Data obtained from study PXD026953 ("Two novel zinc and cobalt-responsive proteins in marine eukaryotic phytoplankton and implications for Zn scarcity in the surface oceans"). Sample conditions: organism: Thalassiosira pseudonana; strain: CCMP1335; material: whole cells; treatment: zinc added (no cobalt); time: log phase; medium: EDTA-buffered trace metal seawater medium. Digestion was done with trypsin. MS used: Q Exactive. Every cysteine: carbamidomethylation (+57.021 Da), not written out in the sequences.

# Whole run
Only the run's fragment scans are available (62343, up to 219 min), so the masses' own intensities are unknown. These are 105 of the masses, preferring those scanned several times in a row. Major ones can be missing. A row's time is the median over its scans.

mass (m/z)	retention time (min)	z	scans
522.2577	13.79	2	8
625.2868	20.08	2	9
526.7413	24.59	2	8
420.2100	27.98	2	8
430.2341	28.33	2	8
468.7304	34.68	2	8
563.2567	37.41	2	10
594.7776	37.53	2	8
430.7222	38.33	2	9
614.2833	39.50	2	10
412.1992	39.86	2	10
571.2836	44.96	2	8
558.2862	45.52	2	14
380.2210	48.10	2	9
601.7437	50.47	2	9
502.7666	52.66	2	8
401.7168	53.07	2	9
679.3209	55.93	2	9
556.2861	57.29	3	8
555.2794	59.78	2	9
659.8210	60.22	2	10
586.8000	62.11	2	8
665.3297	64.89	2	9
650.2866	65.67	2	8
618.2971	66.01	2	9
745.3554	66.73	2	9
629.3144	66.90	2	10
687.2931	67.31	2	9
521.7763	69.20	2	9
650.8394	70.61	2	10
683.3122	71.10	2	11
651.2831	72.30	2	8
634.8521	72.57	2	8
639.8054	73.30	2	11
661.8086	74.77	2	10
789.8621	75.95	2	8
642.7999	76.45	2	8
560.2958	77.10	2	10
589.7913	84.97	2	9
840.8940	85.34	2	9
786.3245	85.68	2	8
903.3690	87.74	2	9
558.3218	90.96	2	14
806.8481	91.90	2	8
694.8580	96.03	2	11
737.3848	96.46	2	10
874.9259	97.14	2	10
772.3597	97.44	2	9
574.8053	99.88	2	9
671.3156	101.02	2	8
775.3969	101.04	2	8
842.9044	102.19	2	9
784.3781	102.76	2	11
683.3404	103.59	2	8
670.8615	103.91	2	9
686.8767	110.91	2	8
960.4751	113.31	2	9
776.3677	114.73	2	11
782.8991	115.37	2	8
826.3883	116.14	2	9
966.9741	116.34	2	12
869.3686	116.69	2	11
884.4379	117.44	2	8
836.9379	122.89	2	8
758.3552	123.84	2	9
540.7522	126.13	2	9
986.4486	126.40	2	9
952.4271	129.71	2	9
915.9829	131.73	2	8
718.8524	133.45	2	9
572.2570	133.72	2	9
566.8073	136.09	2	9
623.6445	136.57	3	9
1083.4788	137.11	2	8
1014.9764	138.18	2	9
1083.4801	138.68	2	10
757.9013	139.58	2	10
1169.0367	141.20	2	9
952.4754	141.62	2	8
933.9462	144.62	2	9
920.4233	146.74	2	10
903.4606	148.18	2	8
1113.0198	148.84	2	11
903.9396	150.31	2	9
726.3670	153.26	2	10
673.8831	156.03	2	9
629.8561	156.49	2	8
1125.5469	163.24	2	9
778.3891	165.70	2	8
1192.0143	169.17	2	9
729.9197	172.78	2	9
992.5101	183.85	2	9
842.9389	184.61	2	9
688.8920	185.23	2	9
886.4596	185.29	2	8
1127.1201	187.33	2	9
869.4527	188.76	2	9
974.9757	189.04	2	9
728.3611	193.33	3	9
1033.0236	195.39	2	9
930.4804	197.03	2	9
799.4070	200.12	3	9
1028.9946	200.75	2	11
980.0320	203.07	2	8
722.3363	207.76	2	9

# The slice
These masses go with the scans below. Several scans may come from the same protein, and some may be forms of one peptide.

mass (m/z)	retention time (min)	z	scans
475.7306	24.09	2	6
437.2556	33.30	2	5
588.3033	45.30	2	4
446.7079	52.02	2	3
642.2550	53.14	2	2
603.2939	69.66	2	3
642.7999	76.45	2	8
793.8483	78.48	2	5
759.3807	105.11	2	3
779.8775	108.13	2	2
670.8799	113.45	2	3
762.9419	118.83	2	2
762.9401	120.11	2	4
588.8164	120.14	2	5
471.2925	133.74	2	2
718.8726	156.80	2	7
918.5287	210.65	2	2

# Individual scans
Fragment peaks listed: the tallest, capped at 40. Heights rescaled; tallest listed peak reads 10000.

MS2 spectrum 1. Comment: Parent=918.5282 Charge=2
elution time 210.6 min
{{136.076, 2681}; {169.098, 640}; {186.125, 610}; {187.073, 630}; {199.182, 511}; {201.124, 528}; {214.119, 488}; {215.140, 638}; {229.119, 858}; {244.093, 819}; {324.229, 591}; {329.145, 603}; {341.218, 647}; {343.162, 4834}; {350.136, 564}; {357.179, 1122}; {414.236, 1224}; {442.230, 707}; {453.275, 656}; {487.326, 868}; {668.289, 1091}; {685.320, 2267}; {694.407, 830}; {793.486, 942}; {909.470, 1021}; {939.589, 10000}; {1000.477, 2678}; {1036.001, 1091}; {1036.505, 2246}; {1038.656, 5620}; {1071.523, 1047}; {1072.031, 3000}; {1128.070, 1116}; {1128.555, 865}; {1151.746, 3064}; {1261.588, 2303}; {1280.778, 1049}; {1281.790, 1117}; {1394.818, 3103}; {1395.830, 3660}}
Annotation:
939.589 y8
1038.656 y9
343.162 b3
1395.830 y12 M+1
1394.818 y12
1151.746 y10
685.320 b6
414.236 a4
357.179 int. NEI
1281.790 y11 M+1
668.289 b6-NH3
1280.778 y11
487.326 y4
229.119 b2
244.093 int. NE
442.230 b4
453.275 int. PLLE
341.218 int. QLV
186.125 int. NV-CO
329.145 int. DNV
324.229 int. PLL
201.124 a2
214.119 int. NV
Peptide candidates:
#1 IDNVNEIVPLLEQLVK, probability 99%
Source protein: Uncharacterized protein (THAPSDRAFT_6610, B8C4T7, Thalassiosira pseudonana)

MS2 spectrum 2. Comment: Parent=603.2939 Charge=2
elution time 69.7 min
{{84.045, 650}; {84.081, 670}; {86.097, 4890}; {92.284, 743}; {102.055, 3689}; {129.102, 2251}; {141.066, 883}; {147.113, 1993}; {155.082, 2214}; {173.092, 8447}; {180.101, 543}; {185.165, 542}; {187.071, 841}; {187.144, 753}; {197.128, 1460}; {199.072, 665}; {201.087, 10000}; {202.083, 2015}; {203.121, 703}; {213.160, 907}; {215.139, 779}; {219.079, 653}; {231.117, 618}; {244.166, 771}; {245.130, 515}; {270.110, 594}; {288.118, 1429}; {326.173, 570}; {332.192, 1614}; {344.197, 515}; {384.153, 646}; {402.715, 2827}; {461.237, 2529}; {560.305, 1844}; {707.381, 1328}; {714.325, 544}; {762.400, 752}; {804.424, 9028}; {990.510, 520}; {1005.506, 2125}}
Annotation:
201.087 b2
804.424 y7
173.092 a2
102.055 immonium E
402.715 y7^2
461.237 y4
129.102 y1-H2O
1005.506 y9
202.083 int. SN
147.113 y1
560.305 y5
332.192 y3
288.118 b3
707.381 y6
84.081 immonium K-NH3
84.045 immonium E-H2O
384.153 b4-H2O
270.110 b3-H2O
245.130 int. PF
344.197 int. PFV
Peptide candidates:
#1 AESNPFVENAK, probability 99%
Source protein: acetylglutamate kinase (THAPSDRAFT_21978, B8BW88, Thalassiosira pseudonana)

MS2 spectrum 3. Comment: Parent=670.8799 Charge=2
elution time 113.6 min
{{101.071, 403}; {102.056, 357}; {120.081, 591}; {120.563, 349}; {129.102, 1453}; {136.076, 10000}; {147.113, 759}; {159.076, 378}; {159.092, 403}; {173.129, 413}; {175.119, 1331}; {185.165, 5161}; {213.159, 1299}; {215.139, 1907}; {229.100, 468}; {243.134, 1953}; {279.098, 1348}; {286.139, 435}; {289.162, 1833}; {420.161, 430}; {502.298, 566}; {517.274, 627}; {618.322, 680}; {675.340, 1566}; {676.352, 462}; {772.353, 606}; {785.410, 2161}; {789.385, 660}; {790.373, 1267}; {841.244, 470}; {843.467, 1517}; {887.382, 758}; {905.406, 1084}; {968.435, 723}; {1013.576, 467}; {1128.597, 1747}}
Annotation:
185.165 a2
1128.597 y11
843.467 y8
129.102 y1-H2O
213.159 b2
147.113 y1
502.298 y5
1013.576 y10
286.139 int. DGI
101.071 immonium Q
Peptide candidates:
#1 LVDGINQVANAVK, probability 90%
Source protein: Uncharacterized protein (THAPSDRAFT_6610, B8C4T7, Thalassiosira pseudonana)
Probable co-eluting peptide: CLYDNGTLDNR (2+, m/z 670.80): y1 175.119, y2 289.162, y4 517.274, y5 618.322, y6 675.340, y7 789.385

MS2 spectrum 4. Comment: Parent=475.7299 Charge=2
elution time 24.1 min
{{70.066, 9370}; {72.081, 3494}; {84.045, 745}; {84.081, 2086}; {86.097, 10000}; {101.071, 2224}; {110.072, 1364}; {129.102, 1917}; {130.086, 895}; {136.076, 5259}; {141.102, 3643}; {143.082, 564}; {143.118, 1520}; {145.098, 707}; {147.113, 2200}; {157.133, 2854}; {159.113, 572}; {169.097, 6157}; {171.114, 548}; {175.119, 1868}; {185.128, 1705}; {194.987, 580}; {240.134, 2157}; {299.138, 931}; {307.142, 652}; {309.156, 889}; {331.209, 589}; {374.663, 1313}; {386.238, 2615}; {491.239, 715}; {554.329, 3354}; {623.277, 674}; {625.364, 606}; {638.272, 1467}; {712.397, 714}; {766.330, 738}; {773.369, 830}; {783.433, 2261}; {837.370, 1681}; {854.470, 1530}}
Annotation:
86.097 immonium L/I
72.081 immonium V
157.133 a2
101.071 immonium Q
175.119 y1
185.128 b2
837.370 y7
638.272 y5
773.369 y7-CH4SO
84.045 immonium Q-NH3
766.330 y6
491.239 y4
331.209 y3
Peptide candidates:
#1 IAQM[+15.9949]CGVR, probability 99%
Source protein: Thioredoxin (THAPSDRAFT_41697, B8C830, Thalassiosira pseudonana)

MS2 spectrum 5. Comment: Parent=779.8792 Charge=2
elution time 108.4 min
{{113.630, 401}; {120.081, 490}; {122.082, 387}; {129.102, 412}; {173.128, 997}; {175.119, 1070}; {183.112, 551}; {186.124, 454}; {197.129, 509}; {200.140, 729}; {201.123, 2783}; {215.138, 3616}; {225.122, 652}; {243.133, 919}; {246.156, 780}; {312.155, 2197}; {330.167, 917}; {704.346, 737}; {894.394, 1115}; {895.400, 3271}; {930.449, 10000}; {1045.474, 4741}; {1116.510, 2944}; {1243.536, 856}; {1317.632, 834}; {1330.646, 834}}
Annotation:
930.449 y8
1045.474 y9
215.138 a2
1116.510 y10
201.123 int. IS
312.155 b3-H2O
175.119 y1
173.128 int. IS-CO
243.133 b2
330.167 b3
704.346 y6
225.122 b2-H2O
183.112 int. IS-H2O
Peptide candidates:
#1 EISLADPECNVGVR, probability 99%
Source protein: Uncharacterized protein (THAPSDRAFT_6610, B8C4T7, Thalassiosira pseudonana)

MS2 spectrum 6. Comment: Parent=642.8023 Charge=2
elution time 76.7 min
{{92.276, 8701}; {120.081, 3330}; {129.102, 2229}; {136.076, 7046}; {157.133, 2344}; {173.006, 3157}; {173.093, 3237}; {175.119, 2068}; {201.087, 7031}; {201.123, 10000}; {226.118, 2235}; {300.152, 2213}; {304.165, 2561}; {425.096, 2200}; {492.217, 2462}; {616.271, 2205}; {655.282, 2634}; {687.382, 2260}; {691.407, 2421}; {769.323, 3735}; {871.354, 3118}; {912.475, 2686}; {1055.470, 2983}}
Annotation:
136.076 immonium Y
201.087 b2
769.323 y6
173.093 a2
655.282 y5
304.165 y2
492.217 y4
175.119 y1
Peptide candidates:
#1 AETTLNYGMER, probability 90%
Source protein: Beta'-coat protein (COP3, B8C0Z9, Thalassiosira pseudonana)

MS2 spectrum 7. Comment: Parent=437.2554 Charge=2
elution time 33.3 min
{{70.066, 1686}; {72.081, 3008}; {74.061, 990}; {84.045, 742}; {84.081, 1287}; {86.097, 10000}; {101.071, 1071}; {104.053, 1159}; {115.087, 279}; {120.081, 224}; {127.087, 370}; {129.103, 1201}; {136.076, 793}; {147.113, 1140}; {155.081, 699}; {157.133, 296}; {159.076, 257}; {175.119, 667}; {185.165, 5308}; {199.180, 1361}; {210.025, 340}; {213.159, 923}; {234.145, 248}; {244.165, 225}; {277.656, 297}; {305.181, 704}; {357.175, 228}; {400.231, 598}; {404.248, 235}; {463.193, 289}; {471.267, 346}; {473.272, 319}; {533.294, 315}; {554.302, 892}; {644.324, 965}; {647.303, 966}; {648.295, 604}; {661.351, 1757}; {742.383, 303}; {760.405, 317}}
Annotation:
86.097 immonium L/I
185.165 a2
72.081 immonium V
661.351 y6
84.081 immonium K-NH3
129.103 y1-H2O
147.113 y1
101.071 immonium Q
644.324 y6-NH3
213.159 b2
84.045 immonium E-H2O
305.181 y3
533.294 y5
159.076 int. AS
234.145 y2
404.248 y4
357.175 int. VQE
Peptide candidates:
#1 LVQEVASK, probability 99%
Source protein: Uncharacterized protein (THAPSDRAFT_6610, B8C4T7, Thalassiosira pseudonana)

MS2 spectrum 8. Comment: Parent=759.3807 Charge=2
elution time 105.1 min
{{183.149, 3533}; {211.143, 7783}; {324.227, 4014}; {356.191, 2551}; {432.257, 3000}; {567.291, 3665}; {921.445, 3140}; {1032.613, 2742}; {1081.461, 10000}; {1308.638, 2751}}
Annotation:
1081.461 y10
211.143 b2
324.227 b3
183.149 a2
432.257 y4
Peptide candidates:
#1 LPLICSASEDGTVR, probability 90%
Source protein: Beta'-coat protein (COP3, B8C0Z9, Thalassiosira pseudonana)

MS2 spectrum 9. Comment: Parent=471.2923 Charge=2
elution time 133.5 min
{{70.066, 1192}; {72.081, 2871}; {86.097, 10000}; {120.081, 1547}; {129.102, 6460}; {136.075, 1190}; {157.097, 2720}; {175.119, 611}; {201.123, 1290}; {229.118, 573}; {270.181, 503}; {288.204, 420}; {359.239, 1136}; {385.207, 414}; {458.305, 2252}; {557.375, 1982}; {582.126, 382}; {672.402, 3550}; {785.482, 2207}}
Annotation:
86.097 immonium L/I
129.102 a2
672.402 y6
72.081 immonium V
157.097 b2
458.305 y4
785.482 y7
557.375 y5
201.123 int. LD-CO
359.239 y3
175.119 y1
229.118 int. LD
270.181 b3
288.204 y2
385.207 b4
Peptide candidates:
#1 GVLDVVAIR, probability 99%
Source protein: Uncharacterized protein (THAPSDRAFT_6610, B8C4T7, Thalassiosira pseudonana)

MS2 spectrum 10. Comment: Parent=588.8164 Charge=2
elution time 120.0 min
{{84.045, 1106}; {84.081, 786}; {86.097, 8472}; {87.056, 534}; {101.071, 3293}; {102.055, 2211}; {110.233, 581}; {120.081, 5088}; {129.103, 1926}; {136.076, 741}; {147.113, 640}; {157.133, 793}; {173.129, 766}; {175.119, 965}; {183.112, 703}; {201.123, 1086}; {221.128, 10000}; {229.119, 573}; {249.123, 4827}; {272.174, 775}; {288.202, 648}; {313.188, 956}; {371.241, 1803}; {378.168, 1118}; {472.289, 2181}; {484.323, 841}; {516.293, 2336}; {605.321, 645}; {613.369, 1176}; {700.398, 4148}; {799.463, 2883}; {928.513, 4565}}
Annotation:
221.128 a2
86.097 immonium L/I
120.081 immonium F
249.123 b2
928.513 y8
700.398 y6
799.463 y7
102.055 immonium E
371.241 y3
613.369 y5
378.168 b3
84.045 immonium E-H2O
201.123 int. EV-CO
175.119 y1
484.323 y4
229.119 int. EV
Peptide candidates:
#1 TFEVSELPVR, probability 99%
Source protein: Beta'-coat protein (COP3, B8C0Z9, Thalassiosira pseudonana)

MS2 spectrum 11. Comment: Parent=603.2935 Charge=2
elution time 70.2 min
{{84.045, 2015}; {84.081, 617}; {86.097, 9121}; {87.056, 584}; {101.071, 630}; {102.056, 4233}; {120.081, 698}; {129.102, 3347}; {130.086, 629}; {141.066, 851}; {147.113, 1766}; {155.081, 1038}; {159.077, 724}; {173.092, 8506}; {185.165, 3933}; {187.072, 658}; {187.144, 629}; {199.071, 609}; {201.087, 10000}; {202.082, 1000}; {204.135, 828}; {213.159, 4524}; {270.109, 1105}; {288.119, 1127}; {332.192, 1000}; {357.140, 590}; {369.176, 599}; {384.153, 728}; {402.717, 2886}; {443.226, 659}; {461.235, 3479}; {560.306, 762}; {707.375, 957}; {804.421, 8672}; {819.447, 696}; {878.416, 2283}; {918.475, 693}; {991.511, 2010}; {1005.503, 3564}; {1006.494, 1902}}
Same precursor as scan 2. Recurring here: that scan's y1, y3, y4, y5, y6, y7, y7^2 and y9.
Annotation:
201.087 b2
804.421 y7
173.092 a2
102.056 immonium E
1005.503 y9
461.235 y4
129.102 y1-H2O
402.717 y7^2
84.045 immonium E-H2O
147.113 y1
288.119 b3
270.109 b3-H2O
202.082 int. SN
332.192 y3
707.375 y6
560.306 y5
384.153 b4-H2O
120.081 immonium F
918.475 y8
443.226 y4-H2O
130.086 y1-NH3
84.081 immonium K-NH3
87.056 immonium N
Peptide candidates:
#1 AESNPFVENAK, probability 99%
Source protein: acetylglutamate kinase (THAPSDRAFT_21978, B8BW88, Thalassiosira pseudonana)

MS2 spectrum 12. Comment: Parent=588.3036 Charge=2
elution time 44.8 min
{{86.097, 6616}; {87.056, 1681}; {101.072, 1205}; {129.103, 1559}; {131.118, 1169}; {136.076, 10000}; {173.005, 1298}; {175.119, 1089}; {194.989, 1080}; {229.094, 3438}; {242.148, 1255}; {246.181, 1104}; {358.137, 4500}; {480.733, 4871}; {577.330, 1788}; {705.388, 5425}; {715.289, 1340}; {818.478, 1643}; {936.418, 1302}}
Annotation:
86.097 immonium L/I
705.388 y6
358.137 b3
229.094 b2
577.330 y5
87.056 a1
818.478 y7
242.148 int. IQ
101.072 immonium Q
175.119 y1
Peptide candidates:
#1 NNEIQTTTVR, probability 99%
Source protein: Beta'-coat protein (COP3, B8C0Z9, Thalassiosira pseudonana)

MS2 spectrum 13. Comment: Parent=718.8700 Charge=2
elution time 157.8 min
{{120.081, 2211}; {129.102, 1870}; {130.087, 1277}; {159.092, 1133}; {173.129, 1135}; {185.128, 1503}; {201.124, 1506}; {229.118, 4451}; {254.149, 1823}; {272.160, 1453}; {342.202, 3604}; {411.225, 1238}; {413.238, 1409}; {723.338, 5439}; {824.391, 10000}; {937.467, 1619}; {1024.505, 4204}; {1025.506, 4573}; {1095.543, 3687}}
Annotation:
824.391 y8
1025.506 y10 M+1
229.118 b2
1024.505 y10
1095.543 y11
342.202 b3
254.149 int. IAS-H2O
937.467 y9
201.124 a2
185.128 int. IA
272.160 int. IAS
413.238 b4
Peptide candidates:
#1 EVIASIM[+15.9949]NIGSSTV, probability 80%
Source protein: assimilatory sulfite reductase (ferredoxin) (PHATRDRAFT_24374, B7FRM6, Phaeodactylum tricornutum), if the peptide is right

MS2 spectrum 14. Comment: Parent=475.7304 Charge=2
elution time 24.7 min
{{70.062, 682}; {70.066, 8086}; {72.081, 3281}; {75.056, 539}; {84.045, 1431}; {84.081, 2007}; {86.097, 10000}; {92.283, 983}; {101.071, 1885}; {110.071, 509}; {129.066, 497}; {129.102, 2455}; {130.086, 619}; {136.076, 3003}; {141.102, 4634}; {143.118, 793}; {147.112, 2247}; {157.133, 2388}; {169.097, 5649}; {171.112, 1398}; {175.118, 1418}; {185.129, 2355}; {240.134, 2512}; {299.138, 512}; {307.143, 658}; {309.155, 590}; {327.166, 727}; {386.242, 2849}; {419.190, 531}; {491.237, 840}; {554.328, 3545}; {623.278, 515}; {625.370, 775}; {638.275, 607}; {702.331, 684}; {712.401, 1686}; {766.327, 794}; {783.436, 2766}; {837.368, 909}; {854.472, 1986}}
The same precursor as scan 4. Shared peaks include scan 4's b2, y1, y4, y5, y6 and y7.
Annotation:
86.097 immonium L/I
72.081 immonium V
157.133 a2
185.129 b2
101.071 immonium Q
84.045 immonium Q-NH3
175.118 y1
837.368 y7
491.237 y4
766.327 y6
702.331 y6-CH4SO
638.275 y5
419.190 y7^2
Peptide candidates:
#1 IAQM[+15.9949]CGVR, probability 99%
Source protein: Thioredoxin (THAPSDRAFT_41697, B8C830, Thalassiosira pseudonana)

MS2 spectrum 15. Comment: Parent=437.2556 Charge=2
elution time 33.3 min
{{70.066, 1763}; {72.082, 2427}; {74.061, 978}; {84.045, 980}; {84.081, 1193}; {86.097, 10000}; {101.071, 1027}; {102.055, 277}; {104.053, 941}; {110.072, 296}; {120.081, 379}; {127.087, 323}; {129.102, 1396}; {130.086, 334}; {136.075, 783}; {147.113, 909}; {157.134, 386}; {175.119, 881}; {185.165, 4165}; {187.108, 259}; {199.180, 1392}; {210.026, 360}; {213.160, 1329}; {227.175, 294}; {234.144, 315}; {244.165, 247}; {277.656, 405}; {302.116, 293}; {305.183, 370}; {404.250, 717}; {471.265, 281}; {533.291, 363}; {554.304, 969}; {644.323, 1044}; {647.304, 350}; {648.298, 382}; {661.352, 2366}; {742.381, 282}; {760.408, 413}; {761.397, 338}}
The same precursor as scan 7 and at about the same time. Recurring here: scan 7's b2, y1, y2, y3, y4, y5 and y6.
Annotation:
86.097 immonium L/I
185.165 a2
72.082 immonium V
661.352 y6
129.102 y1-H2O
213.160 b2
84.081 immonium K-NH3
644.323 y6-NH3
101.071 immonium Q
84.045 immonium E-H2O
147.113 y1
404.250 y4
760.408 y7
305.183 y3
533.291 y5
130.086 y1-NH3
234.144 y2
102.055 immonium E
Peptide candidates:
#1 LVQEVASK, probability 99%
Source protein: Uncharacterized protein (THAPSDRAFT_6610, B8C4T7, Thalassiosira pseudonana)

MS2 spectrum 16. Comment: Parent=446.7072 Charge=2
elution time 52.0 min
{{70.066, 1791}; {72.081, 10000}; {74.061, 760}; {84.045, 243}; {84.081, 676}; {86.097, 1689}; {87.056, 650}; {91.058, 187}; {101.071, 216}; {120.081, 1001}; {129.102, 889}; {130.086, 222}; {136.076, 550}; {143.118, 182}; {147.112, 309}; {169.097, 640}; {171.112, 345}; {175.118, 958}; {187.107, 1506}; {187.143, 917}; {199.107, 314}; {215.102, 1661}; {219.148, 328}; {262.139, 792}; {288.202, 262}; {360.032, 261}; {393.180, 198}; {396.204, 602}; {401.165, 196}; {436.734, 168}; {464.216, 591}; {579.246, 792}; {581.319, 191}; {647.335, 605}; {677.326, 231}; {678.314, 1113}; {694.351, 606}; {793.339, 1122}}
Annotation:
72.081 immonium V
215.102 b2
187.107 a2
793.339 y7
678.314 y6
129.102 y1-H2O
262.139 y2
579.246 y5
84.081 immonium K-NH3
464.216 y4
147.112 y1
130.086 y1-NH3
393.180 y3
401.165 int. DVDA
Peptide candidates:
#1 VDVDAMDK, probability 99%
Source protein: Thioredoxin (THAPSDRAFT_41697, B8C830, Thalassiosira pseudonana)

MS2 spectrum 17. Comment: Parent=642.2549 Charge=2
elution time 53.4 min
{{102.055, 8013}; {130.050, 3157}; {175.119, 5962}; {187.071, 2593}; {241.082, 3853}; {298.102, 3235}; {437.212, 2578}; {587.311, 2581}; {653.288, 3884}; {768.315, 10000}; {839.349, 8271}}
Annotation:
768.315 y6
839.349 y7
102.055 a1
175.119 y1
653.288 y5
298.102 b3-H2O
187.071 b2
437.212 y3
Peptide candidates:
#1 EGEEADTDFDR, probability 99%
Source protein: Uncharacterized protein (THAPSDRAFT_6610, B8C4T7, Thalassiosira pseudonana)

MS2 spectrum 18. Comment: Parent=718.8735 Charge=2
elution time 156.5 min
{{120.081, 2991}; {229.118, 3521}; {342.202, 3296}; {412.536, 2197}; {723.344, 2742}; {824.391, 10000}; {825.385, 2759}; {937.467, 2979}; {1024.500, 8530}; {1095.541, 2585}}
Annotation:
824.391 y8
1024.500 y10
229.118 b2
342.202 b3
937.467 y9
1095.541 y11
Peptide candidates:
#1 EVIASIM[+15.9949]NIGSSTV, probability 65%
Source protein: assimilatory sulfite reductase (ferredoxin) (PHATRDRAFT_24374, B7FRM6, Phaeodactylum tricornutum), if the peptide is right

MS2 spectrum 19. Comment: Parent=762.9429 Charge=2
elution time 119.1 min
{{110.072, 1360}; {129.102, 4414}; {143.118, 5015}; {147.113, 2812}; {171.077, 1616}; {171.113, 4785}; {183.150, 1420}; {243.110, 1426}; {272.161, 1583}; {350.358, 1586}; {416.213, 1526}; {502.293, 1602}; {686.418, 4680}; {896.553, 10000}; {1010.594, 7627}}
Annotation:
896.553 y9
1010.594 y10
143.118 a2
171.113 b2
686.418 y7
129.102 y1-H2O
147.113 y1
502.293 y5
272.161 b3
416.213 b5
243.110 int. NAG
Peptide candidates:
#1 AVTSGVNPIALNAGIK, probability 99%
Source protein: Uncharacterized protein (THAPSDRAFT_6610, B8C4T7, Thalassiosira pseudonana)

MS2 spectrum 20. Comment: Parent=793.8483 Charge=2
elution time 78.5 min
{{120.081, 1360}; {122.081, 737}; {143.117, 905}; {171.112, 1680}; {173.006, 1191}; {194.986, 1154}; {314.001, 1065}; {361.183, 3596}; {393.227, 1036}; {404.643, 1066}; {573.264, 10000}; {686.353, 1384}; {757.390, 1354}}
Annotation:
573.264 y5
361.183 y3
171.112 b2
686.353 y6
757.390 y7
143.117 a2
Peptide candidates:
#1 GLAGGDDEDALPDGER, probability 90%
Source protein: Beta'-coat protein (COP3, B8C0Z9, Thalassiosira pseudonana)

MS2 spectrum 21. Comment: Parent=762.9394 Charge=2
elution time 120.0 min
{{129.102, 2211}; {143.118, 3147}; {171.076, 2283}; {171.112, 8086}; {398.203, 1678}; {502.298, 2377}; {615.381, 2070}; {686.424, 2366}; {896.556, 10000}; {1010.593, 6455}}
The same precursor as scan 19. Shared peaks include scan 19's b2, y5, y7, y9 and y10.
Annotation:
896.556 y9
171.112 b2
1010.593 y10
143.118 a2
502.298 y5
686.424 y7
129.102 y1-H2O
615.381 y6
398.203 b5-H2O
Peptide candidates:
#1 AVTSGVNPIALNAGIK, probability 90%
Source protein: Uncharacterized protein (THAPSDRAFT_6610, B8C4T7, Thalassiosira pseudonana)

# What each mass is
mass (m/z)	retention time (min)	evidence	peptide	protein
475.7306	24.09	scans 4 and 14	IAQM[+15.9949]CGVR	Thioredoxin (B8C830)
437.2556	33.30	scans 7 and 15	LVQEVASK	Uncharacterized protein (B8C4T7)
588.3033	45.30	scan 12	NNEIQTTTVR	COP3
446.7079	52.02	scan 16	VDVDAMDK	Thioredoxin (B8C830)
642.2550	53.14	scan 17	EGEEADTDFDR	Uncharacterized protein (B8C4T7)
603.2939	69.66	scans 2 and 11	AESNPFVENAK	acetylglutamate kinase (B8BW88)
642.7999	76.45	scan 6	AETTLNYGMER	COP3
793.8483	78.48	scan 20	GLAGGDDEDALPDGER	COP3
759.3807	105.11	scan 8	LPLICSASEDGTVR	COP3
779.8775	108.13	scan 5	EISLADPECNVGVR	Uncharacterized protein (B8C4T7)
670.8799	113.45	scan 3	LVDGINQVANAVK	Uncharacterized protein (B8C4T7)
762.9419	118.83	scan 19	AVTSGVNPIALNAGIK	Uncharacterized protein (B8C4T7)
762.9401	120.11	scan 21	AVTSGVNPIALNAGIK	Uncharacterized protein (B8C4T7)
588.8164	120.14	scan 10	TFEVSELPVR	COP3
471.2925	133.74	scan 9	GVLDVVAIR	Uncharacterized protein (B8C4T7)
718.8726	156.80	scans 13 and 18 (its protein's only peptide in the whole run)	EVIASIM[+15.9949]NIGSSTV (uncertain)	assimilatory sulfite reductase (ferredoxin) (B7FRM6), if the peptide is right (rests on one peptide)
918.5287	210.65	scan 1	IDNVNEIVPLLEQLVK	Uncharacterized protein (B8C4T7)

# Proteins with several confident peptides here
- Scans 1, 3, 5, 7, 9, 15, 17, 19 and 21: 7 peptides of Uncharacterized protein (THAPSDRAFT_6610, B8C4T7, Thalassiosira pseudonana). These scans cover residues 53-65, 96-117, 143-158, 263-278, 305-313 and 388-398 of its 590 residues.
- Scans 4, 14 and 16: 2 peptides of Thioredoxin (THAPSDRAFT_41697, B8C830, Thalassiosira pseudonana). These scans cover residues 57-72 of its 105 residues.
- Scans 6, 8, 10, 12 and 20: 5 peptides of Beta'-coat protein (COP3, B8C0Z9, Thalassiosira pseudonana). These scans cover residues 89-98, 278-291, 300-310 and 356-381 of its 1047 residues.